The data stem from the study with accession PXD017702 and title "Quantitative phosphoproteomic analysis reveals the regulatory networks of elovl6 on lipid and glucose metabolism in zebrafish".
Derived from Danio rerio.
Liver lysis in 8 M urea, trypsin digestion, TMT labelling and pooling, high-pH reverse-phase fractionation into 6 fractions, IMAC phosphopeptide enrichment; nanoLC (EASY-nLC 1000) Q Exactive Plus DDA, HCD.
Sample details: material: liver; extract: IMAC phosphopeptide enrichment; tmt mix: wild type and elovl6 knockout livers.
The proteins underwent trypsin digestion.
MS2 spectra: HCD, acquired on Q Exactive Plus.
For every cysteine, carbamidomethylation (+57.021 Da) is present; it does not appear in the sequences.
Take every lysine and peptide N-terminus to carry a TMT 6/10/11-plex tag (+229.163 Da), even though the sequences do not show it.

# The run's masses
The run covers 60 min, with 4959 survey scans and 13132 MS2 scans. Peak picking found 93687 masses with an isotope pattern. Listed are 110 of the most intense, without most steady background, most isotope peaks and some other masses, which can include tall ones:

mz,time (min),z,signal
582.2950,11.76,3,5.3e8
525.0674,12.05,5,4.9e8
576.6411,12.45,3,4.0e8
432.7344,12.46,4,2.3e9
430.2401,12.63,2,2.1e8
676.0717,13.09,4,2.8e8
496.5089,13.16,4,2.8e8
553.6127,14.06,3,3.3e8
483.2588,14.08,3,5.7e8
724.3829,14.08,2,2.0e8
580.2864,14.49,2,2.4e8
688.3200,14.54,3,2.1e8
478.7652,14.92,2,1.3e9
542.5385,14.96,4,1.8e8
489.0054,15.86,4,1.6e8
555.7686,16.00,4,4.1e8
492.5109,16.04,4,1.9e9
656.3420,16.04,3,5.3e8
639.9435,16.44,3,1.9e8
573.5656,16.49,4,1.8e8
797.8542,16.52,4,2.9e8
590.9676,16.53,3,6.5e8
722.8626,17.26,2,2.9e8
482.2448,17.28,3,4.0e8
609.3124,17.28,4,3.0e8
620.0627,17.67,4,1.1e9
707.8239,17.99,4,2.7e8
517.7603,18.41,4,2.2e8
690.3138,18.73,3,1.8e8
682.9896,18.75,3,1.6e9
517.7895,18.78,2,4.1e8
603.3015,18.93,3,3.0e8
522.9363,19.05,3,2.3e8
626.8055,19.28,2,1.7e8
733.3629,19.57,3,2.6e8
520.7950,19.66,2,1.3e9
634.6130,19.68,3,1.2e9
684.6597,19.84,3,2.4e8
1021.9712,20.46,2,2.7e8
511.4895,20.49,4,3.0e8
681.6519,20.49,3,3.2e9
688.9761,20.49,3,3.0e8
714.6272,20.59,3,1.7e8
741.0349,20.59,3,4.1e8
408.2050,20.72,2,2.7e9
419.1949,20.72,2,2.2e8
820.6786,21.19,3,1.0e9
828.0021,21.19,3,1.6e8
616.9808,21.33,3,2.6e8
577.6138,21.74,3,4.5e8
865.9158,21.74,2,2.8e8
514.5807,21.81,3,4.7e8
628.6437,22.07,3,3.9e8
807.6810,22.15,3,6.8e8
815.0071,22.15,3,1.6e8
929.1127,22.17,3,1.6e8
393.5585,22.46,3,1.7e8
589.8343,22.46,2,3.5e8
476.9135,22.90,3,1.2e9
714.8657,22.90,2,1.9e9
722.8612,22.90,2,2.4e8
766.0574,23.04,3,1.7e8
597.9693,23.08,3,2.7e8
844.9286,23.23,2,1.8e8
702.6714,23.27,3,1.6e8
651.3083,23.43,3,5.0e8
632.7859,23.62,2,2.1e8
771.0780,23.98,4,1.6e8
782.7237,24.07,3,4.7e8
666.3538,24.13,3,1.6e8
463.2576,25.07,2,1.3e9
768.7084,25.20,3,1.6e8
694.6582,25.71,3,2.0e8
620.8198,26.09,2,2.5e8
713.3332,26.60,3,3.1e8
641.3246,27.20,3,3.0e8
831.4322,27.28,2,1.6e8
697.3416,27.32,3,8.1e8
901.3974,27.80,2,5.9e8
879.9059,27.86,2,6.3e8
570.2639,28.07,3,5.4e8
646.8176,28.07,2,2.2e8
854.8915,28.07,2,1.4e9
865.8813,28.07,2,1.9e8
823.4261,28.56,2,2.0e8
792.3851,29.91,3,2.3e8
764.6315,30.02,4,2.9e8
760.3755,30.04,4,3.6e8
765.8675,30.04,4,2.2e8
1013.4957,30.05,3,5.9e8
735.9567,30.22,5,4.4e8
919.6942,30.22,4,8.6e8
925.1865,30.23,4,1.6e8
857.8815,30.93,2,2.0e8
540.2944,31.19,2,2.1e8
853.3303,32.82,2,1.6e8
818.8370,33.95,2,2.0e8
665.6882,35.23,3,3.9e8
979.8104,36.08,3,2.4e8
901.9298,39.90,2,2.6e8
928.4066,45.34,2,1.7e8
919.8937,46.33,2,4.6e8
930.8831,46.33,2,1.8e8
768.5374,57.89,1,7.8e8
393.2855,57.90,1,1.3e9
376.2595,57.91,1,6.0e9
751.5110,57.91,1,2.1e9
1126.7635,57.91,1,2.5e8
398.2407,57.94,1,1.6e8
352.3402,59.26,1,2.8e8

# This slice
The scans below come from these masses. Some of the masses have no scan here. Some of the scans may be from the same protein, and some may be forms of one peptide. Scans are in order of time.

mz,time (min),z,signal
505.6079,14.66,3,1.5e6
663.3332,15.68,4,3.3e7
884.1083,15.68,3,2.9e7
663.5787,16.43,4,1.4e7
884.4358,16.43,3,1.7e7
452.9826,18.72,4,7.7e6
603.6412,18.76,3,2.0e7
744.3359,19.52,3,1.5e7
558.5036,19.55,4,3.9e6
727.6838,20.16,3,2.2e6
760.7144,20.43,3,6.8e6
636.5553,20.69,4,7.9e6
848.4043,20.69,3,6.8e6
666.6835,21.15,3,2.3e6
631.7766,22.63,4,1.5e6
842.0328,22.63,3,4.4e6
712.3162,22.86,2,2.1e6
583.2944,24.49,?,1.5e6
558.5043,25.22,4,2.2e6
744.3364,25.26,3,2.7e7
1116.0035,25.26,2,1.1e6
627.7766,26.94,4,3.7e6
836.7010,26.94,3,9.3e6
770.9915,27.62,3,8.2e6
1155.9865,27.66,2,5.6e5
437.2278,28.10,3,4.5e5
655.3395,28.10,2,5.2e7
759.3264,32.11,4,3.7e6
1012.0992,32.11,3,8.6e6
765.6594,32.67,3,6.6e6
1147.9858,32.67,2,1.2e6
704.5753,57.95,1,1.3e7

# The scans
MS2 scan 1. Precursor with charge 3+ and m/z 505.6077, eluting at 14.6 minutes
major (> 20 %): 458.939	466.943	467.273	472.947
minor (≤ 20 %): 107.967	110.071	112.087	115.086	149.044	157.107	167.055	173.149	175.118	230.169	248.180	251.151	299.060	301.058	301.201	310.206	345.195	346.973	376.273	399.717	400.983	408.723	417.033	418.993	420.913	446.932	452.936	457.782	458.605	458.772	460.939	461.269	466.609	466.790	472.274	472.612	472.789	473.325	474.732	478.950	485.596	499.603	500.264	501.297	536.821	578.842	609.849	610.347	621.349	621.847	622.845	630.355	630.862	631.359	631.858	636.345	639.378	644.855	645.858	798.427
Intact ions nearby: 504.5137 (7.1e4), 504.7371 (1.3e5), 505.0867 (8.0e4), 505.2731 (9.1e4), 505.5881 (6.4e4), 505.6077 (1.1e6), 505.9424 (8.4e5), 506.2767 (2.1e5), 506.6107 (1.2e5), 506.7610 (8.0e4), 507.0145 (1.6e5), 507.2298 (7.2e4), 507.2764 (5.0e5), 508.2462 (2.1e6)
Peaks accounted for: no assignments
Proposed sequence: not identified

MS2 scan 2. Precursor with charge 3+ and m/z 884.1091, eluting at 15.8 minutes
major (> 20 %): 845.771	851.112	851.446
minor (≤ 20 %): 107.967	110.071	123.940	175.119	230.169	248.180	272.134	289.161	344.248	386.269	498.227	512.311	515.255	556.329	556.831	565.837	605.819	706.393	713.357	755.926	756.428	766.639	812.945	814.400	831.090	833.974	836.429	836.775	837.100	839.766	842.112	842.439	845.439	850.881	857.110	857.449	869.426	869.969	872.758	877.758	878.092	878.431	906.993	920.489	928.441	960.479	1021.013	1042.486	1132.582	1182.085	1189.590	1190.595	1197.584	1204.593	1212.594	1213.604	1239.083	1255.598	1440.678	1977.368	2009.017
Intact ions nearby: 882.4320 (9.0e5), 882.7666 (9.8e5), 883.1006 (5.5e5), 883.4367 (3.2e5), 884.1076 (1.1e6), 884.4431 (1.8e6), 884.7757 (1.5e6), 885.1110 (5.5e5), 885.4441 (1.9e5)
Peaks accounted for: {"175.119": "y1", "289.161": "y2", "515.255": "y4", "713.357": "y6", "814.400": "y7", "928.441": "y8", "1042.486": "y9", "1255.598": "y11", "1440.678": "y13", "1021.013": "y16^2", "386.269": "b1", "605.819": "b6^2", "272.134": "y2-17", "498.227": "y4-17", "512.311": "b3-98", "556.831": "b6-98^2", "706.393": "b9-98^2", "755.926": "b10-98^2", "812.945": "b11-98^2", "869.969": "b12-98^2", "920.489": "b13-98^2", "960.479": "b13-18^2", "1132.582": "b17-98^2", "851.446": "prec-98^3", "878.092": "prec-18^3", "878.431": "prec-17^3", "230.169": "whole tag", "756.428": "b10-98^2 isotope"}
Proposed sequence: RGS[Phospho]KQDANNVNNTPTPENR
Confidence: 99%
Protein: Mannosyltransferase (alg9, A0A8M3AZY9)

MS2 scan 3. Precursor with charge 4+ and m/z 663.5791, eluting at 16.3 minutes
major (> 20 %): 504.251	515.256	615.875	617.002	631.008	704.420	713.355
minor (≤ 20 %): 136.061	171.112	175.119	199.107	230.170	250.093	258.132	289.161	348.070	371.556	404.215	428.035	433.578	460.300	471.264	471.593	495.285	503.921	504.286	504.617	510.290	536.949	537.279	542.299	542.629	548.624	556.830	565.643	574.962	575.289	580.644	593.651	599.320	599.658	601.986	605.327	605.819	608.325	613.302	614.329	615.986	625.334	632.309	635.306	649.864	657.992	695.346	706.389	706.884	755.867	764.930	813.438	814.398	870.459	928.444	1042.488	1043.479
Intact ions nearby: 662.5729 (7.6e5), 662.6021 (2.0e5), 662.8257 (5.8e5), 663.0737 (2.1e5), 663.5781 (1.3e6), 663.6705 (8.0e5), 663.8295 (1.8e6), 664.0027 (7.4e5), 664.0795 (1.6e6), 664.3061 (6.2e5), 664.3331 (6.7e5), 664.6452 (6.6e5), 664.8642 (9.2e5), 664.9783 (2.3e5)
Relative to scan 2, the neutral mass is about 0.98 Da heavier. The peaks in common include that scan's b6^2, y1, y2, y4, y6, y7, y8 and y9.
Peaks accounted for: {"175.119": "y1", "289.161": "y2", "515.256": "y4", "258.132": "y4^2", "713.355": "y6", "814.398": "y7", "928.444": "y8", "1042.488": "y9", "605.819": "b6^2", "404.215": "b6^3", "755.867": "b9^2", "504.251": "b9^3", "575.289": "b11^3", "613.302": "b12^3", "695.346": "y6-18", "556.830": "b6-98^2", "649.864": "b8-98^2", "706.884": "b9-98^2", "813.438": "b11-98^2", "870.459": "b12-98^2", "230.170": "whole tag"}
Proposed sequence: RGS[Phospho]KQDAN[Deamidated]NVNNTPTPENR
Confidence: 75%
Not ruled out: RGS[Phospho]KQDANN[Deamidated]VNNTPTPENR (15%)
Protein: Mannosyltransferase (alg9, A0A8M3AZY9)

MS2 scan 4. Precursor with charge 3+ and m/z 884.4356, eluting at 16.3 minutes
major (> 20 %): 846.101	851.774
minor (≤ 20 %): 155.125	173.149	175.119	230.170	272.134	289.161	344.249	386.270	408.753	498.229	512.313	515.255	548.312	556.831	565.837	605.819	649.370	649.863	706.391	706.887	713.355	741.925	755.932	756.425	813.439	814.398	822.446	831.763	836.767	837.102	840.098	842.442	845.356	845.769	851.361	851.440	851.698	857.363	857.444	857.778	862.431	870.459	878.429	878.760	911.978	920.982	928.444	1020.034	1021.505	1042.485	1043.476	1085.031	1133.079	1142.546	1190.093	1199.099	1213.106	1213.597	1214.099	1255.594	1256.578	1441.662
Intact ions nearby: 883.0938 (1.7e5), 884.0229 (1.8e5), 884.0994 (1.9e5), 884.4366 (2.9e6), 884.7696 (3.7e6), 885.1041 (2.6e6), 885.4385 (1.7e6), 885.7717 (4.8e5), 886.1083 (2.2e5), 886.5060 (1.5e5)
Against scan 2, the neutral mass is about 0.98 Da heavier. The peaks in common include scan 2's b1, b6^2, y1, y2, y4, y6, y7 and y8. Moved by the same mass, divided by the ion's charge: that scan's y9 to 1043.476, y11 to 1256.578, y13 to 1441.662, y16^2 to 1021.505.
Peaks accounted for: {"175.119": "y1", "289.161": "y2", "515.255": "y4", "713.355": "y6", "814.398": "y7", "928.444": "y8", "1043.476": "y9", "1142.546": "y10", "1256.578": "y11", "1441.662": "y13", "1021.505": "y16^2", "386.270": "b1", "605.819": "b6^2", "862.431": "b11^2", "272.134": "y2-17", "498.229": "y4-17", "512.313": "b3-98", "556.831": "b6-98^2", "649.370": "b8-98^2", "706.391": "b9-98^2", "755.932": "b10-98^2", "813.439": "b11-98^2", "870.459": "b12-98^2", "920.982": "b13-98^2", "1020.034": "b15-98^2", "1133.079": "b17-98^2", "1190.093": "b18-98^2", "851.774": "prec-98^3", "878.429": "prec-18^3", "878.760": "prec-17^3", "230.170": "whole tag", "706.887": "b9-98^2 isotope"}
Proposed sequence: RGS[Phospho]KQDANNVN[Deamidated]NTPTPENR
Confidence: 80%
Not ruled out: RGS[Phospho]KQDAN[Deamidated]NVNNTPTPENR (5%)
Protein: Mannosyltransferase (alg9, A0A8M3AZY9)

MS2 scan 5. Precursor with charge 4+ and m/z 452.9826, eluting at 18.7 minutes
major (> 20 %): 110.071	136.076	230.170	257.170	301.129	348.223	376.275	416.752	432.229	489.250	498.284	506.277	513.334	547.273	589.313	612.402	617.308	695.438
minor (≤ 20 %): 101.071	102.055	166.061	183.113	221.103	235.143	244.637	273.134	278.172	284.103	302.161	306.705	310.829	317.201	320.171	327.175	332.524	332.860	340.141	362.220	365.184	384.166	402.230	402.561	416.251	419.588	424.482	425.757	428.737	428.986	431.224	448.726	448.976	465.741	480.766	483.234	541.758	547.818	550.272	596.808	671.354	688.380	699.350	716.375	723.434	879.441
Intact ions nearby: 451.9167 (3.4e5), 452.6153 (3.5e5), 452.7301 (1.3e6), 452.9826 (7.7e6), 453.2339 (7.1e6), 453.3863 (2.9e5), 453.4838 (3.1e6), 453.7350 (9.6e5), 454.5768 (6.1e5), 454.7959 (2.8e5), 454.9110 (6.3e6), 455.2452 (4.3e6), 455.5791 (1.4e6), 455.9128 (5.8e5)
Peaks accounted for: {"376.275": "y1", "513.334": "y2", "257.170": "y2^2", "612.402": "y3", "306.705": "y3^2", "465.741": "y5^2", "310.829": "y5^3", "547.273": "y6^2", "365.184": "y6^3", "596.808": "y7^2", "317.201": "b1", "432.229": "b2", "489.250": "b3", "617.308": "b4", "716.375": "b5", "879.441": "b6", "695.438": "y4-98", "348.223": "y4-98^2", "416.752": "y5-98^2", "498.284": "y6-98^2", "547.818": "y7-98^2", "699.350": "b5-17", "550.272": "b8-98^2", "589.313": "a4", "688.380": "a5", "448.726": "prec-17^4", "273.134": "internal YH-28", "301.129": "internal YH", "101.071": "imm Q", "110.071": "imm H", "136.076": "imm Y", "230.170": "whole tag", "448.976": "prec-17^4 isotope"}
Proposed sequence: SDGQVYHT[Phospho]VHK
Confidence: 99%
Protein: Sodium-dependent phosphate transporter 2 isoform X1 (slc20a2, A0AC58G7F3)

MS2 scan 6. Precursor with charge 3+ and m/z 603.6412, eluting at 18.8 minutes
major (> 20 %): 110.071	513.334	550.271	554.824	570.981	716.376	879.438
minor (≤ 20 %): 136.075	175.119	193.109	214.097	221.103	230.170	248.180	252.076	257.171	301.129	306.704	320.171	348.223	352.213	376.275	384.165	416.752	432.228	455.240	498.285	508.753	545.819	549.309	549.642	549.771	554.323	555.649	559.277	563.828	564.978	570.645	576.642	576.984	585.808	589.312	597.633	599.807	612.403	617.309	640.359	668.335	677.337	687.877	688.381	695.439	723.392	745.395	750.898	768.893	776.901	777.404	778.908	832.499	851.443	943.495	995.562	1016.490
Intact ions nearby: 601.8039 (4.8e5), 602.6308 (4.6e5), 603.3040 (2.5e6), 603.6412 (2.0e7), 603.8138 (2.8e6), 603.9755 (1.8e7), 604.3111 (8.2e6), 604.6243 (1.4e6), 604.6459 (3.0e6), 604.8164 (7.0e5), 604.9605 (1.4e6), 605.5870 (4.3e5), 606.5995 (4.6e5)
Same neutral mass as scan 5, in a different charge state and at about the same time. Recurring here: that scan's b4, b5, b6, y1, y2, y2^2, y3 and y3^2.
Peaks accounted for: {"376.275": "y1", "513.334": "y2", "257.171": "y2^2", "612.403": "y3", "306.704": "y3^2", "432.228": "b2", "617.309": "b4", "716.376": "b5", "879.438": "b6", "1016.490": "b7", "508.753": "b7^2", "695.439": "y4-98", "348.223": "y4-98^2", "832.499": "y5-98", "416.752": "y5-98^2", "995.562": "y6-98", "498.285": "y6-98^2", "640.359": "y9-98^2", "550.271": "b8-98^2", "599.807": "b9-98^2", "668.335": "b10-98^2", "589.312": "a4", "688.381": "a5", "851.443": "a6", "570.981": "prec-98^3", "597.633": "prec-18^3", "301.129": "internal YH", "110.071": "imm H", "136.075": "imm Y", "230.170": "whole tag"}
Proposed sequence: SDGQVYHT[Phospho]VHK
Confidence: 99%
Protein: Sodium-dependent phosphate transporter 2 isoform X1 (slc20a2, A0AC58G7F3)

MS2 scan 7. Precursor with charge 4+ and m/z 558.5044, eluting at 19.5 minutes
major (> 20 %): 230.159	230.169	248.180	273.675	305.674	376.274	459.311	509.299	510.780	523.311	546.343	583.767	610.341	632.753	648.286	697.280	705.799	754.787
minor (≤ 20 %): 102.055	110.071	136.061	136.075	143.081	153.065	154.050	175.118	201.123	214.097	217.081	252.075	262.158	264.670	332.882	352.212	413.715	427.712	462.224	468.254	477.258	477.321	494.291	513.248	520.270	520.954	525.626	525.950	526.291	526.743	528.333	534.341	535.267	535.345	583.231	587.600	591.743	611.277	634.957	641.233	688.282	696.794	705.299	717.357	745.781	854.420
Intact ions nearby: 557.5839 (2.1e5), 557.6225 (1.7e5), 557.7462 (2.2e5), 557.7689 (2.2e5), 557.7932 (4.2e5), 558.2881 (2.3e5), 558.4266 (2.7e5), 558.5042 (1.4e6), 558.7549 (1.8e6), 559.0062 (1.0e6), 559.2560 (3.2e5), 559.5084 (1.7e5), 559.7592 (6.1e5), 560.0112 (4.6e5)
Peaks accounted for: {"376.274": "y1", "523.311": "y2", "262.158": "y2^2", "610.341": "y3", "305.674": "y3^2", "717.357": "b5", "854.420": "b6", "427.712": "b6^2", "632.753": "b9^2", "697.280": "b10^2", "754.787": "b11^2", "459.311": "y2-64", "230.159": "y2-64^2", "546.343": "y3-64", "273.675": "y3-64^2", "462.224": "b7-98^2", "526.743": "b8-98^2", "583.767": "b9-98^2", "648.286": "b10-98^2", "705.799": "b11-98^2", "745.781": "b11-18^2", "201.123": "internal IS", "102.055": "imm E", "110.071": "imm H", "230.169": "whole tag"}
Proposed sequence: LDSGDHS[Phospho]ENEDISM[Oxidation]K
Confidence: 99%
Protein: PDS5 cohesin-associated factor B (pds5b, A0A0R4IP12)

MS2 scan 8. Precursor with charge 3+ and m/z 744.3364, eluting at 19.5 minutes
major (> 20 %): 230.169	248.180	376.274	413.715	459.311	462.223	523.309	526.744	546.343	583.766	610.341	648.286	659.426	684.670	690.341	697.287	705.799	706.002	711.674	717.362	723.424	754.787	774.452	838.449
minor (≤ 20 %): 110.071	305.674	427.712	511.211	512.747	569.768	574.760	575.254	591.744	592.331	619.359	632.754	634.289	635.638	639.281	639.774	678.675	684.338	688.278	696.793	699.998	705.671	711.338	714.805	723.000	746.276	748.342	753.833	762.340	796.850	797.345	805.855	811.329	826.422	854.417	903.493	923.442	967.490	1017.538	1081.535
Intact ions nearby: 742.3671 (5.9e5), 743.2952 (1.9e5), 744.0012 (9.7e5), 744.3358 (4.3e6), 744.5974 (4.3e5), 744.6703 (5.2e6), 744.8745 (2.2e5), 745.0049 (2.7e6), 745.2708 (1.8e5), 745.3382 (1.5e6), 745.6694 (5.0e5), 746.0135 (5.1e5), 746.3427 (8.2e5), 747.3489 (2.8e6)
Same neutral mass as scan 7, in a different charge state and at about the same time. Shared peaks include scan 7's b6, b6^2, b9^2, b11^2, y1, y2, y3 and y3^2.
Peaks accounted for: {"376.274": "y1", "523.309": "y2", "610.341": "y3", "305.674": "y3^2", "723.424": "y4", "838.449": "y5", "967.490": "y6", "1081.535": "y7", "717.362": "b5", "854.417": "b6", "427.712": "b6^2", "511.211": "b7^2", "632.754": "b9^2", "754.787": "b11^2", "811.329": "b12^2", "459.311": "y2-64", "546.343": "y3-64", "592.331": "y3-18", "659.426": "y4-64", "774.452": "y5-64", "903.493": "y6-64", "1017.538": "y7-64", "923.442": "b7-98", "462.223": "b7-98^2", "526.744": "b8-98^2", "583.766": "b9-98^2", "648.286": "b10-98^2", "705.799": "b11-98^2", "746.276": "b11-17^2", "762.340": "b12-98^2", "805.855": "b13-98^2", "826.422": "a6", "711.674": "prec-98^3", "723.000": "prec-64^3", "110.071": "imm H", "230.169": "whole tag"}
Proposed sequence: LDSGDHS[Phospho]ENEDISM[Oxidation]K
Confidence: 99%
Protein: PDS5 cohesin-associated factor B (pds5b, A0A0R4IP12)

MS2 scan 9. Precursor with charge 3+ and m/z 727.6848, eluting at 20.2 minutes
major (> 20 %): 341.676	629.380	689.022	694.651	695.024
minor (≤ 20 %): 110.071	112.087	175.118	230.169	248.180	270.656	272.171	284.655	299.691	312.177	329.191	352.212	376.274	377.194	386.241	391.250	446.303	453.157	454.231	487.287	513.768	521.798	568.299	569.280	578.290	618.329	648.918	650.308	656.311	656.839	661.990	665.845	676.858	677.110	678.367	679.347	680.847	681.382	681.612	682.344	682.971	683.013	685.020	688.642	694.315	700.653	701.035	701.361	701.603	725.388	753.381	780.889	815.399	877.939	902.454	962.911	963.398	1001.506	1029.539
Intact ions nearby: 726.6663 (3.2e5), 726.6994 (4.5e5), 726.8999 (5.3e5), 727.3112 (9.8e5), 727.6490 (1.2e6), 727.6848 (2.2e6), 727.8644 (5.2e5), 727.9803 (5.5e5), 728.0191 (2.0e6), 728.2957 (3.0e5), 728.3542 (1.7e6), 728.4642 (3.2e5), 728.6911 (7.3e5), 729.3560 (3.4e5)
Peaks accounted for: {"175.118": "y1", "329.191": "y3", "299.691": "y5^2", "568.299": "b3", "284.655": "b3^2", "682.344": "b4", "341.676": "b4^2", "753.381": "b5", "377.194": "b5^2", "454.231": "b7^2", "578.290": "b9^2", "1029.539": "y10-98", "665.845": "y13-98^2", "701.361": "y14-98^2", "569.280": "b9-18^2", "656.311": "b11-98^2", "877.939": "b15-98^2", "725.388": "a5", "695.024": "prec-98^3", "110.071": "imm H", "112.087": "imm R-17", "230.169": "whole tag"}
Proposed sequence: NSHNAPGFTSS[Phospho]SSLRPGR
Confidence: 30%
Not ruled out: NSHNAPGFTSSSS[Phospho]LRPGR (25%); NSHNAPGFTS[Phospho]SSSLRPGR (15%); NSHNAPGFTSSS[Phospho]SLRPGR (15%)
The peaks do not settle the modification site.
Protein: Protein Daple (ccdc88c, A0A2R8QCI3)

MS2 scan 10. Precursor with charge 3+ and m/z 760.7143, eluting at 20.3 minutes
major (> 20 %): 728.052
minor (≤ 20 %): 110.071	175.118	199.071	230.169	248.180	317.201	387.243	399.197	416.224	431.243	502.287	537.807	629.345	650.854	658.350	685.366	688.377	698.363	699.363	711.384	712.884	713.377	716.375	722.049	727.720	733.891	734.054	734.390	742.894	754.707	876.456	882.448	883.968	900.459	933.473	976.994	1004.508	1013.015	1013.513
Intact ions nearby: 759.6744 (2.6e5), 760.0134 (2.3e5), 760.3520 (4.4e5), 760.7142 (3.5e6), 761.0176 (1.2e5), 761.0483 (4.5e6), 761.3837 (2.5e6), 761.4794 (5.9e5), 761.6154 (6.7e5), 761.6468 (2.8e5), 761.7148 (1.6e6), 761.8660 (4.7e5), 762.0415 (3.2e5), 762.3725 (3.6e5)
Peaks accounted for: {"175.118": "y1", "416.224": "y4", "387.243": "y5^2", "502.287": "y7^2", "537.807": "y8^2", "650.854": "y10^2", "317.201": "b1", "431.243": "b2", "629.345": "b4", "716.375": "b5", "399.197": "y4-17", "685.366": "y11-98^2", "733.891": "y12-98^2", "876.456": "y15-98^2", "933.473": "y16-98^2", "698.363": "b5-18", "882.448": "b7-98", "883.968": "b13-98^2", "688.377": "a5", "728.052": "prec-98^3", "754.707": "prec-18^3", "230.169": "whole tag"}
Proposed sequence: SNPTSPS[Phospho]PEATEKPGSR
Confidence: 98%
Protein: BTB/POZ domain-containing protein KCTD2 (kctd2, Q0P490)

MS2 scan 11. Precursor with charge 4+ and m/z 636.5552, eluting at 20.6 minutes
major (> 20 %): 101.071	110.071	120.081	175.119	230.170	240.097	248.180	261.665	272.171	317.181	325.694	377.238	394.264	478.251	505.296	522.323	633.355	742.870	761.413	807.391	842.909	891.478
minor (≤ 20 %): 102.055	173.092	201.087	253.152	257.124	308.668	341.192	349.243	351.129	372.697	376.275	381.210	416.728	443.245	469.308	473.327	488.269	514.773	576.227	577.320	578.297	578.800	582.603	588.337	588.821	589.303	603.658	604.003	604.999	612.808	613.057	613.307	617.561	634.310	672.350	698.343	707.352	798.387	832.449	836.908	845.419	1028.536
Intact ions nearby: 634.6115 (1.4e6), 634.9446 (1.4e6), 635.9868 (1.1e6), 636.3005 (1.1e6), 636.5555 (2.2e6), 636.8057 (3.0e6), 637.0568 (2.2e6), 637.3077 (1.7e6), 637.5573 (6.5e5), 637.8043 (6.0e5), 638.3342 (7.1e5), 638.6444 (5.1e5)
Peaks accounted for: {"175.119": "y1", "272.171": "y2", "576.227": "y4", "377.238": "b1", "505.296": "b2", "633.355": "b3", "761.413": "b4", "832.449": "b5", "341.192": "y3-98", "478.251": "y4-98", "577.320": "y5-98", "891.478": "y9-98", "1028.536": "y10-98", "514.773": "y10-98^2", "578.800": "y11-98^2", "707.352": "y13-98^2", "742.870": "y14-98^2", "807.391": "y15-98^2", "842.909": "y16-98^2", "488.269": "b2-17", "349.243": "a1", "173.092": "internal AE-28", "201.087": "internal AE", "257.124": "internal QQ", "101.071": "imm Q", "102.055": "imm E", "110.071": "imm H", "120.081": "imm F", "230.170": "whole tag"}
Proposed sequence: FQQQAEAEQQHGGTVVHS[Phospho]PR
Confidence: 99%
Protein: CTTNBP2 N-terminal like b isoform 2 (cttnbp2nlb, A0AB40E9R1)

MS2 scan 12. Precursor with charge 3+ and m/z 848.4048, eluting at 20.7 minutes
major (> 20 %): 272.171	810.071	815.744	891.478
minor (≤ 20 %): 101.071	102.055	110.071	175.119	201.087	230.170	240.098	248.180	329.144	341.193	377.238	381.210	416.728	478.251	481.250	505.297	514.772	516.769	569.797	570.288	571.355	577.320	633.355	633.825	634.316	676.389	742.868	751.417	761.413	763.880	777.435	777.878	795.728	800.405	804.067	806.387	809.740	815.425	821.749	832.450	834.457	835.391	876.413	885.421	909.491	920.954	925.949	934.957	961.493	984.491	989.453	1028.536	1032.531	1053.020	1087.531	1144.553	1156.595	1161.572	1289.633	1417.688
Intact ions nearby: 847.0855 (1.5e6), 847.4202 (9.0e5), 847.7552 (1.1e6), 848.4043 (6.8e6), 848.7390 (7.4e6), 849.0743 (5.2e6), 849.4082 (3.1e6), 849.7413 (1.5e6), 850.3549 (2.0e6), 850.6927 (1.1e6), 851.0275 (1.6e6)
Same neutral mass as scan 11, at another charge and at about the same time. Recurring here: that scan's b1, b2, b3, b4, b5, y1 and y2.
Peaks accounted for: {"175.119": "y1", "272.171": "y2", "989.453": "y9", "377.238": "b1", "505.297": "b2", "633.355": "b3", "761.413": "b4", "832.450": "b5", "961.493": "b6", "1032.531": "b7", "1161.572": "b8", "1289.633": "b9", "1417.688": "b10", "777.878": "b11^2", "806.387": "b12^2", "885.421": "b14^2", "934.957": "b15^2", "984.491": "b16^2", "1053.020": "b17^2", "341.193": "y3-98", "478.251": "y4-98", "577.320": "y5-98", "329.144": "y5-18^2", "676.389": "y6-98", "777.435": "y7-98", "834.457": "y8-98", "891.478": "y9-98", "1028.536": "y10-98", "514.772": "y10-98^2", "1156.595": "y11-98", "742.868": "y14-98^2", "815.425": "b5-17", "1144.553": "b8-17", "876.413": "b14-18^2", "925.949": "b15-18^2", "1087.531": "b18-98^2", "815.744": "prec-98^3", "201.087": "internal AE", "101.071": "imm Q", "102.055": "imm E", "110.071": "imm H", "230.170": "whole tag"}
Proposed sequence: FQQQAEAEQQHGGTVVHS[Phospho]PR
Confidence: 99%
Protein: CTTNBP2 N-terminal like b isoform 2 (cttnbp2nlb, A0AB40E9R1)

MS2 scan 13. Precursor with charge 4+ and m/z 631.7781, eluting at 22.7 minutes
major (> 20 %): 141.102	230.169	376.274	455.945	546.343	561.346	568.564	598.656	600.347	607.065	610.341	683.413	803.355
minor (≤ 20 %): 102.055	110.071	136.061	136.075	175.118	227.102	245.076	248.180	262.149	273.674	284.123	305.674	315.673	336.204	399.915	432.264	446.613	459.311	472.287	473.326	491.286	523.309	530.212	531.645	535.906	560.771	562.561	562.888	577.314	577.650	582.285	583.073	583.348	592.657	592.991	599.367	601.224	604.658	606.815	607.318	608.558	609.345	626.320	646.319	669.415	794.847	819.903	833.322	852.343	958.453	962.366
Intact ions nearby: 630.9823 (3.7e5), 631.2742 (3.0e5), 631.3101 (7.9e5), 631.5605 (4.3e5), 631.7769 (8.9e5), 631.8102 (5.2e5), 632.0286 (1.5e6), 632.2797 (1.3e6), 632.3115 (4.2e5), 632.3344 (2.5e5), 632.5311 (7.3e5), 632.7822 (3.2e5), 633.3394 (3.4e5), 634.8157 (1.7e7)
Against scan 7, the neutral mass is about 293.09 Da heavier. Shared peaks include that scan's y1, y2, y3 and y3^2.
Peaks accounted for: {"376.274": "y1", "523.309": "y2", "610.341": "y3", "305.674": "y3^2", "336.204": "b4^2", "601.224": "b13^3", "459.311": "y2-64", "546.343": "y3-64", "273.674": "y3-64^2", "852.343": "b13-98^2", "102.055": "imm E", "110.071": "imm H", "230.169": "whole tag"}
Proposed sequence: GRLDS[Phospho]GDHS[Phospho]ENEDISM[Oxidation]K
Confidence: 90%
Protein: PDS5 cohesin-associated factor B (pds5b, A0A0R4IP12)

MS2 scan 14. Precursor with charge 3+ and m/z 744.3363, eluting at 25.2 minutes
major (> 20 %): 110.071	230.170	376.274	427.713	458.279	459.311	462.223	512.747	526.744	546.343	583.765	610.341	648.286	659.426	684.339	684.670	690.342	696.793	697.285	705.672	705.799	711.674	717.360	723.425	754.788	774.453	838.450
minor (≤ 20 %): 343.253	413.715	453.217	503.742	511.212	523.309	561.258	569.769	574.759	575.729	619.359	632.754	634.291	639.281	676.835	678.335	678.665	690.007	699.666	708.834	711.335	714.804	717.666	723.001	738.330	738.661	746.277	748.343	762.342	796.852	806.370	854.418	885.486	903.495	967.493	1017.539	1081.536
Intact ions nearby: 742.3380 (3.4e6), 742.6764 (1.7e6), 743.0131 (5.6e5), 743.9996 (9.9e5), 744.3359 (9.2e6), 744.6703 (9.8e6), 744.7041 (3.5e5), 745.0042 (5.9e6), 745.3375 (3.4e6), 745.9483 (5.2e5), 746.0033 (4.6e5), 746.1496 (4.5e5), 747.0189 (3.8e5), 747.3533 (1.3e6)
The same precursor as scan 8, but 6 min later. Shared peaks include scan 8's b11^2, y1, y2, y3, y4, y5, y6 and y7.
Peaks accounted for: {"376.274": "y1", "523.309": "y2", "610.341": "y3", "723.425": "y4", "838.450": "y5", "967.493": "y6", "1081.536": "y7", "343.253": "b1", "458.279": "b2", "717.360": "b5", "854.418": "b6", "427.713": "b6^2", "511.212": "b7^2", "575.729": "b8^2", "632.754": "b9^2", "754.788": "b11^2", "459.311": "y2-64", "546.343": "y3-64", "659.426": "y4-64", "774.453": "y5-64", "903.495": "y6-64", "1017.539": "y7-64", "708.834": "y10-98^2", "462.223": "b7-98^2", "526.744": "b8-98^2", "583.765": "b9-98^2", "648.286": "b10-98^2", "705.799": "b11-98^2", "746.277": "b11-17^2", "762.342": "b12-98^2", "711.674": "prec-98^3", "723.001": "prec-64^3", "738.330": "prec-18^3", "738.661": "prec-17^3", "110.071": "imm H", "230.170": "whole tag"}
Proposed sequence: LDSGDHS[Phospho]ENEDISM[Oxidation]K
Confidence: 99%
Protein: PDS5 cohesin-associated factor B (pds5b, A0A0R4IP12)

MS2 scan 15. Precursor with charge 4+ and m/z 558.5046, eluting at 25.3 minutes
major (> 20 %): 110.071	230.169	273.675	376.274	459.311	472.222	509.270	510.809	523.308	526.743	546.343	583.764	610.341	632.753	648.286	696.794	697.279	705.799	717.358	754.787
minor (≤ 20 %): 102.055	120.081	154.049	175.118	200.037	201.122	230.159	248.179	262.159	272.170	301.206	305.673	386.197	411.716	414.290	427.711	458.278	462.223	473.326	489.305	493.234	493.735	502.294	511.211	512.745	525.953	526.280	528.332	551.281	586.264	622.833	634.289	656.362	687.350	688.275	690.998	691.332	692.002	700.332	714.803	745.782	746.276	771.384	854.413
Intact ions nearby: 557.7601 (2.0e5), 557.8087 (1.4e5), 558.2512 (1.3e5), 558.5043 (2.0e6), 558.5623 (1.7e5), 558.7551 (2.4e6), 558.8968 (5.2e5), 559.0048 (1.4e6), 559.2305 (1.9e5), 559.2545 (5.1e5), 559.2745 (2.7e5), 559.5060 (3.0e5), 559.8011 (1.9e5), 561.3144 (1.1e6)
The same precursor as scan 7, but 6 min later. Shared peaks include scan 7's b9^2, b10^2, b11^2, y1, y2, y2^2, y3 and y3^2.
Peaks accounted for: {"376.274": "y1", "523.308": "y2", "262.159": "y2^2", "610.341": "y3", "305.673": "y3^2", "458.278": "b2", "717.358": "b5", "854.413": "b6", "427.711": "b6^2", "511.211": "b7^2", "632.753": "b9^2", "697.279": "b10^2", "754.787": "b11^2", "459.311": "y2-64", "230.159": "y2-64^2", "546.343": "y3-64", "273.675": "y3-64^2", "462.223": "b7-98^2", "526.743": "b8-98^2", "583.764": "b9-98^2", "648.286": "b10-98^2", "688.275": "b10-18^2", "705.799": "b11-98^2", "745.782": "b11-18^2", "746.276": "b11-17^2", "201.122": "internal IS", "102.055": "imm E", "110.071": "imm H", "230.169": "whole tag"}
Proposed sequence: LDSGDHS[Phospho]ENEDISM[Oxidation]K
Confidence: 99%
Protein: PDS5 cohesin-associated factor B (pds5b, A0A0R4IP12)

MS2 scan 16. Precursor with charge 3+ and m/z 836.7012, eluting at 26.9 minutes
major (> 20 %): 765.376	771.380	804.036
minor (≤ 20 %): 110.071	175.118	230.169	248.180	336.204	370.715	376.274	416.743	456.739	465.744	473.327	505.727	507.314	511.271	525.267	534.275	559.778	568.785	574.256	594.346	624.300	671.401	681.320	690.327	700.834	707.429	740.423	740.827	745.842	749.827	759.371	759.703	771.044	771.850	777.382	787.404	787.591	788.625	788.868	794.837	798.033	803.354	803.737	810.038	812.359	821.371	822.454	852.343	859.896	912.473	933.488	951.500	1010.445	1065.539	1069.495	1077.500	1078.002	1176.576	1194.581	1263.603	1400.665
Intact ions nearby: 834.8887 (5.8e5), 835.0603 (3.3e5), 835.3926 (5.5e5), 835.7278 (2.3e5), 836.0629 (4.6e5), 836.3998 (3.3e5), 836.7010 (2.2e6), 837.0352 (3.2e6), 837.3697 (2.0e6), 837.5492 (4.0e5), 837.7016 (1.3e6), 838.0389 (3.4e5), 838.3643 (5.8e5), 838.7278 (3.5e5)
Compared with scan 13, this peptide measures about 16.00 Da lighter. Recurring here: scan 13's b4^2 and y1. Shifted by that mass: scan 13's y2 to 507.314, y3 to 594.346.
Peaks accounted for: {"376.274": "y1", "507.314": "y2", "594.346": "y3", "707.429": "y4", "822.454": "y5", "951.500": "y6", "1065.539": "y7", "1194.581": "y8", "749.827": "y10^2", "671.401": "b4", "336.204": "b4^2", "1010.445": "b7", "505.727": "b7^2", "574.256": "b8^2", "933.488": "y6-18", "1176.576": "y8-18", "1263.603": "y9-98", "1400.665": "y10-98", "700.834": "y10-98^2", "740.423": "b5-98", "821.371": "b5-17", "370.715": "b5-98^2", "912.473": "b7-98", "456.739": "b7-98^2", "525.267": "b8-98^2", "794.837": "b12-98^2", "852.343": "b13-98^2", "804.036": "prec-98^3", "110.071": "imm H", "230.169": "whole tag"}
Proposed sequence: GRLDS[Phospho]GDHS[Phospho]ENEDISMK
Confidence: 99%
Protein: PDS5 cohesin-associated factor B (pds5b, A0A0R4IP12)

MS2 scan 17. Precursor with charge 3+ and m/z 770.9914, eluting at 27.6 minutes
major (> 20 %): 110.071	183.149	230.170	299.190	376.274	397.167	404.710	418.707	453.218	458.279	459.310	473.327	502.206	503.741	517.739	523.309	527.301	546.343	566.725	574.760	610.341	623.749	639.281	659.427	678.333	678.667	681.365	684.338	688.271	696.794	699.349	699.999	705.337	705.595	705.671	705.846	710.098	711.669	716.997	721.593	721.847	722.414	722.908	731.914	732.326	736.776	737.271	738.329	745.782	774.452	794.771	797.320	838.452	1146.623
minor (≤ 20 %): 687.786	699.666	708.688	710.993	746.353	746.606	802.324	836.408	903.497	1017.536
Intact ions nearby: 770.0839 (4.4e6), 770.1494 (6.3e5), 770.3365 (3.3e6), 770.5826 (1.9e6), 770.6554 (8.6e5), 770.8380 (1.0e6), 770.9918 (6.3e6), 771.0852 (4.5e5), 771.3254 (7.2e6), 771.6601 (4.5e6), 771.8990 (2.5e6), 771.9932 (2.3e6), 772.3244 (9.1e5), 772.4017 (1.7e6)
Relative to scan 15, the neutral mass is about 79.96 Da heavier. Shared peaks include that scan's b2, y1, y2 and y3. Shifted by that mass, divided by the ion's charge: scan 15's b5 to 797.320, b11^2 to 794.771.
Peaks accounted for: {"376.274": "y1", "523.309": "y2", "610.341": "y3", "838.452": "y5", "458.279": "b2", "797.320": "b5", "794.771": "b11^2", "459.310": "y2-64", "546.343": "y3-64", "659.427": "y4-64", "774.452": "y5-64", "903.497": "y6-64", "1017.536": "y7-64", "527.301": "b3-98", "699.349": "b5-98", "836.408": "b6-98", "418.707": "b6-98^2", "502.206": "b7-98^2", "566.725": "b8-98^2", "623.749": "b9-98^2", "688.271": "b10-98^2", "745.782": "b11-98^2", "802.324": "b12-98^2", "738.329": "prec-98^3", "110.071": "imm H", "230.170": "whole tag"}
Proposed sequence: LDS[Phospho]GDHS[Phospho]ENEDISM[Oxidation]K
Confidence: 99%
Protein: PDS5 cohesin-associated factor B (pds5b, A0A0R4IP12)

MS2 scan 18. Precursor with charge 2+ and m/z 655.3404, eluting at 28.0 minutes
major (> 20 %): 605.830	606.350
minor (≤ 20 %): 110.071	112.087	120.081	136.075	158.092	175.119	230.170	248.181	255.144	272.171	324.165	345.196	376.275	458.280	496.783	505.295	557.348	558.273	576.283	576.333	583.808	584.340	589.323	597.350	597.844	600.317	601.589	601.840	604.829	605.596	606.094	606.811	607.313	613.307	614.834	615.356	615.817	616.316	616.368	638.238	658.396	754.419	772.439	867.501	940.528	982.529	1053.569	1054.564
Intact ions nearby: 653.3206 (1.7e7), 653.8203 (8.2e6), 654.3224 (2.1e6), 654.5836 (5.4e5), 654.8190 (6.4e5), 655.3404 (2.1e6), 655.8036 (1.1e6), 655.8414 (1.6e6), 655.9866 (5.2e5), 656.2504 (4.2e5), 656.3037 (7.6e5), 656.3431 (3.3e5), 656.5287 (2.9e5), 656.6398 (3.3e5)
Peaks accounted for: {"175.119": "y1", "272.171": "y2", "345.196": "b1", "458.280": "b2", "557.348": "b3", "658.396": "b4", "772.439": "b5", "158.092": "y1-17", "255.144": "y2-17", "867.501": "y8-98", "940.528": "b7-98", "606.350": "prec-98^2", "112.087": "imm R-17", "230.170": "whole tag"}
Proposed sequence: DLVTNVS[Phospho]PR
Confidence: 99%
Protein: Dihydropyrimidine dehydrogenase [NADP(+)] (dpyd, Q6NYG8)

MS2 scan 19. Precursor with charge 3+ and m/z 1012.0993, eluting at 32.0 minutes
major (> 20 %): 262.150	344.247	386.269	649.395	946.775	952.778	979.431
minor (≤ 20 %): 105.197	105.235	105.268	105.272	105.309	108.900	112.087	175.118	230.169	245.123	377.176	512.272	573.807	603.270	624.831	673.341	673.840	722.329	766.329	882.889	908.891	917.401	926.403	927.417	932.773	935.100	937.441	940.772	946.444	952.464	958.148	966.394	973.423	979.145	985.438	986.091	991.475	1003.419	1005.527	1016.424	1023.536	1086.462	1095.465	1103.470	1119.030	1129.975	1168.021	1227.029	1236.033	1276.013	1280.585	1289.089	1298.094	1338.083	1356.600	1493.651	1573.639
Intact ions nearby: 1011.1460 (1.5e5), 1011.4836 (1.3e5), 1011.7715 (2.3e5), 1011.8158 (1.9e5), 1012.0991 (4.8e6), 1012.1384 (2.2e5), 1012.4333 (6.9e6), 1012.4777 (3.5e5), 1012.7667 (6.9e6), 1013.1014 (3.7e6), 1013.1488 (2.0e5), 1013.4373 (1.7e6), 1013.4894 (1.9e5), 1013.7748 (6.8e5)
Peaks accounted for: {"175.118": "y1", "262.150": "y2", "377.176": "y3", "603.270": "y5", "766.329": "y6", "1016.424": "y8", "1493.651": "y12", "882.889": "y14^2", "966.394": "y15^2", "386.269": "b1", "245.123": "y2-17", "917.401": "y15-98^2", "1003.419": "y17-98^2", "1095.465": "y19-98^2", "1276.013": "y22-98^2", "649.395": "b4-98", "1005.527": "b8-98", "722.329": "b11-98^2", "1338.083": "b21-98^2", "979.431": "prec-98^3", "112.087": "imm R-17", "230.169": "whole tag"}
Proposed sequence: RPPS[Phospho]PSGDS[Phospho]RDYNISSYYPEDSR
Confidence: 95%
Protein: Tight junction protein ZO-2b isoform X1 (tjp2b, A0AB32U188)

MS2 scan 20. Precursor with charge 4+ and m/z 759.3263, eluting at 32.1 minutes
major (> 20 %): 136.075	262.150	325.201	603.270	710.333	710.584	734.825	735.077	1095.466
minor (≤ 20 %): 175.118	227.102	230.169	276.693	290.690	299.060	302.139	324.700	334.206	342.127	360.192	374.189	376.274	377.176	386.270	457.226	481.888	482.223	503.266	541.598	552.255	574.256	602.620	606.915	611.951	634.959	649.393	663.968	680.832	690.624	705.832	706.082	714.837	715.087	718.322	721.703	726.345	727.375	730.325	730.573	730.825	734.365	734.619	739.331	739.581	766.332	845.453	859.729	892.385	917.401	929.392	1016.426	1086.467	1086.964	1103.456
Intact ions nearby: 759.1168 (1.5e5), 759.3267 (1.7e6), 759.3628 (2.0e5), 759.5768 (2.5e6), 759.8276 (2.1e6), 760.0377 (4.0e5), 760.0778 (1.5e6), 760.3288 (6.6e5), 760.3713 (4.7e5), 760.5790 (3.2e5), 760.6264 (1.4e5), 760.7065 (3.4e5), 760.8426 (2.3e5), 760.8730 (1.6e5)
Same neutral mass as scan 19, at another charge and at about the same time. The peaks in common include that scan's b1, y1, y2, y3, y5, y6 and y8.
Peaks accounted for: {"175.118": "y1", "262.150": "y2", "377.176": "y3", "603.270": "y5", "302.139": "y5^2", "766.332": "y6", "929.392": "y7", "1016.426": "y8", "1103.456": "y9", "386.270": "b1", "290.690": "b3^2", "374.189": "b4^2", "552.255": "b8^2", "606.915": "b13^3", "917.401": "y15-98^2", "1095.466": "y19-98^2", "649.393": "b4-98", "325.201": "b4-98^2", "457.226": "b6-18^2", "1086.467": "b8-17", "503.266": "b8-98^2", "734.825": "prec-98^4", "227.102": "internal PE", "342.127": "internal PED", "136.075": "imm Y", "230.169": "whole tag", "735.077": "prec-98^4 isotope"}
Proposed sequence: RPPS[Phospho]PSGDS[Phospho]RDYNISSYYPEDSR
Confidence: 90%
Not ruled out: RPPS[Phospho]PSGDSRDYNIS[Phospho]SYYPEDSR (5%)
The peaks do not settle the modification site.
Protein: Tight junction protein ZO-2b isoform X1 (tjp2b, A0AB32U188)

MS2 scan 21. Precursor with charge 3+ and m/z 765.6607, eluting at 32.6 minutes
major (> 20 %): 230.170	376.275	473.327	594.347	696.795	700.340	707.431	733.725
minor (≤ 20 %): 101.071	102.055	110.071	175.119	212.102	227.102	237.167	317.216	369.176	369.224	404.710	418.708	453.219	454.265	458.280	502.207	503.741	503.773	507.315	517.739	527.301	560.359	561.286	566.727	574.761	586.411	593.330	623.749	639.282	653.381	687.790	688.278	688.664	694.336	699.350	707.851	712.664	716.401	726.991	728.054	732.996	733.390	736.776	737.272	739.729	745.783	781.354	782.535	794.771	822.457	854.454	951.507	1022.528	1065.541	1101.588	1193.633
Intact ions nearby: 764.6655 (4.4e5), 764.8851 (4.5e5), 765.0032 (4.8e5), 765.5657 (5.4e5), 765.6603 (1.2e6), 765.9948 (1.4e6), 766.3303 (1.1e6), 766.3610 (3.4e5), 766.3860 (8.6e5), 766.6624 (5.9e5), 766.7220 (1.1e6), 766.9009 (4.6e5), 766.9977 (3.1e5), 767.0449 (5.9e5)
Compared with scan 17, this peptide measures about 15.99 Da lighter. Shared peaks include scan 17's b2, b11^2 and y1. Moved by the same mass: that scan's y2 to 507.315, y3 to 594.347, y5 to 822.457.
Peaks accounted for: {"376.275": "y1", "507.315": "y2", "594.347": "y3", "707.431": "y4", "822.457": "y5", "951.507": "y6", "1065.541": "y7", "458.280": "b2", "794.771": "b11^2", "527.301": "b3-98", "699.350": "b5-98", "418.708": "b6-98^2", "502.207": "b7-98^2", "566.727": "b8-98^2", "623.749": "b9-98^2", "745.783": "b11-98^2", "732.996": "prec-98^3", "102.055": "imm E", "110.071": "imm H", "230.170": "whole tag"}
Proposed sequence: LDS[Phospho]GDHS[Phospho]ENEDISMK
Confidence: 99%
Protein: PDS5 cohesin-associated factor B (pds5b, A0A0R4IP12)

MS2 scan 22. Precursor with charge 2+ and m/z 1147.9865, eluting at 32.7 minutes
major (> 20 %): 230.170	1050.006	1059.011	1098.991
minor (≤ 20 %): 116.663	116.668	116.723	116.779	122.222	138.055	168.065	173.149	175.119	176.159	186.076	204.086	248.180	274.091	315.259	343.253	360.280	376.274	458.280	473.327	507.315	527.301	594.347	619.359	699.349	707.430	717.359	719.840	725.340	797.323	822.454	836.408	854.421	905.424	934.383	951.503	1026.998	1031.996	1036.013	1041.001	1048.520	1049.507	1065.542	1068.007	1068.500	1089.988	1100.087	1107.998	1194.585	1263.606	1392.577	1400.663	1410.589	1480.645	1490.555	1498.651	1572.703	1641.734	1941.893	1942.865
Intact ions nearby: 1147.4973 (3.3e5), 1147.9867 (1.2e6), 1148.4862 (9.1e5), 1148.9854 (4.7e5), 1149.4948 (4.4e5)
Same neutral mass as scan 21, in a different charge state and at about the same time. Recurring here: scan 21's b2, y1, y2, y3, y4, y5, y6 and y7.
Peaks accounted for: {"376.274": "y1", "507.315": "y2", "594.347": "y3", "707.430": "y4", "822.454": "y5", "951.503": "y6", "1065.542": "y7", "1194.585": "y8", "1498.651": "y10", "343.253": "b1", "458.280": "b2", "797.323": "b5", "934.383": "b6", "1048.520": "y7-17", "1263.606": "y9-98", "1400.663": "y10-98", "1572.703": "y12-98", "527.301": "b3-98", "699.349": "b5-98", "836.408": "b6-98", "1490.555": "b11-98", "315.259": "a1", "1098.991": "prec-98^2", "230.170": "whole tag"}
Proposed sequence: LDS[Phospho]GDHS[Phospho]ENEDISMK
Confidence: 99%
Protein: PDS5 cohesin-associated factor B (pds5b, A0A0R4IP12)

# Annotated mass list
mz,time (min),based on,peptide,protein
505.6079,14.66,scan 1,no label,-
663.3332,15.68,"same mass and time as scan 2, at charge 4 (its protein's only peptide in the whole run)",RGS[Phospho]KQDANNVNNTPTPENR,alg9 (rests on one peptide)
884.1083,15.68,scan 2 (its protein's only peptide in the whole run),RGS[Phospho]KQDANNVNNTPTPENR,alg9 (rests on one peptide)
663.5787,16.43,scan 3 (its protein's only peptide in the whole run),RGS[Phospho]KQDAN[Deamidated]NVNNTPTPENR (uncertain),alg9 (rests on one peptide)
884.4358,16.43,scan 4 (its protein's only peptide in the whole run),RGS[Phospho]KQDANNVN[Deamidated]NTPTPENR (uncertain),alg9 (rests on one peptide)
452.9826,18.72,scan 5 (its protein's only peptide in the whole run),SDGQVYHT[Phospho]VHK,slc20a2 (rests on one peptide)
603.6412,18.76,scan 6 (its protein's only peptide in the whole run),SDGQVYHT[Phospho]VHK,slc20a2 (rests on one peptide)
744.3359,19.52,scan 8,LDSGDHS[Phospho]ENEDISM[Oxidation]K,pds5b
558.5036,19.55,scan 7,LDSGDHS[Phospho]ENEDISM[Oxidation]K,pds5b
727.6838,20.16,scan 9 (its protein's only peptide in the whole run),NSHNAPGFTSS[Phospho]SSLRPGR (site uncertain),ccdc88c (rests on one peptide)
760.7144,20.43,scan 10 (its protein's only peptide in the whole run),SNPTSPS[Phospho]PEATEKPGSR,kctd2 (rests on one peptide)
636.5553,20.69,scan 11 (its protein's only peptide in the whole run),FQQQAEAEQQHGGTVVHS[Phospho]PR,cttnbp2nlb (rests on one peptide)
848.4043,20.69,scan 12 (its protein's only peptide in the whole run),FQQQAEAEQQHGGTVVHS[Phospho]PR,cttnbp2nlb (rests on one peptide)
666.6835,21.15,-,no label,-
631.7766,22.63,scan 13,GRLDS[Phospho]GDHS[Phospho]ENEDISM[Oxidation]K,pds5b
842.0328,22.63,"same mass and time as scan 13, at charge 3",GRLDS[Phospho]GDHS[Phospho]ENEDISM[Oxidation]K,pds5b
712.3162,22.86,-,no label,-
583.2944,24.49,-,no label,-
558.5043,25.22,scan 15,LDSGDHS[Phospho]ENEDISM[Oxidation]K,pds5b
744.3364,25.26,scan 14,LDSGDHS[Phospho]ENEDISM[Oxidation]K,pds5b
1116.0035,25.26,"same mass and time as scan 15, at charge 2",LDSGDHS[Phospho]ENEDISM[Oxidation]K,pds5b
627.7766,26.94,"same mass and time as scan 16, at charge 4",GRLDS[Phospho]GDHS[Phospho]ENEDISMK,pds5b
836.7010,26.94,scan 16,GRLDS[Phospho]GDHS[Phospho]ENEDISMK,pds5b
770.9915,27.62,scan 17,LDS[Phospho]GDHS[Phospho]ENEDISM[Oxidation]K,pds5b
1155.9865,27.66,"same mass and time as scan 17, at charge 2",LDS[Phospho]GDHS[Phospho]ENEDISM[Oxidation]K,pds5b
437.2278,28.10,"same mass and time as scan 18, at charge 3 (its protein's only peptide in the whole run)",DLVTNVS[Phospho]PR,dpyd (rests on one peptide)
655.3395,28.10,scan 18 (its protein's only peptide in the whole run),DLVTNVS[Phospho]PR,dpyd (rests on one peptide)
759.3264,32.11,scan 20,RPPS[Phospho]PSGDS[Phospho]RDYNISSYYPEDSR (site uncertain),tjp2b
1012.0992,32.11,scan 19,RPPS[Phospho]PSGDS[Phospho]RDYNISSYYPEDSR,tjp2b
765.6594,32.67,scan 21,LDS[Phospho]GDHS[Phospho]ENEDISMK,pds5b
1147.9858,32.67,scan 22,LDS[Phospho]GDHS[Phospho]ENEDISMK,pds5b
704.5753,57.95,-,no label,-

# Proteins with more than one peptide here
- Scans 7, 8, 13, 14, 15, 16, 17, 21 and 22: 2 peptides of PDS5 cohesin-associated factor B (pds5b, A0A0R4IP12). These scans cover residues 1171-1187 of its 1408 residues.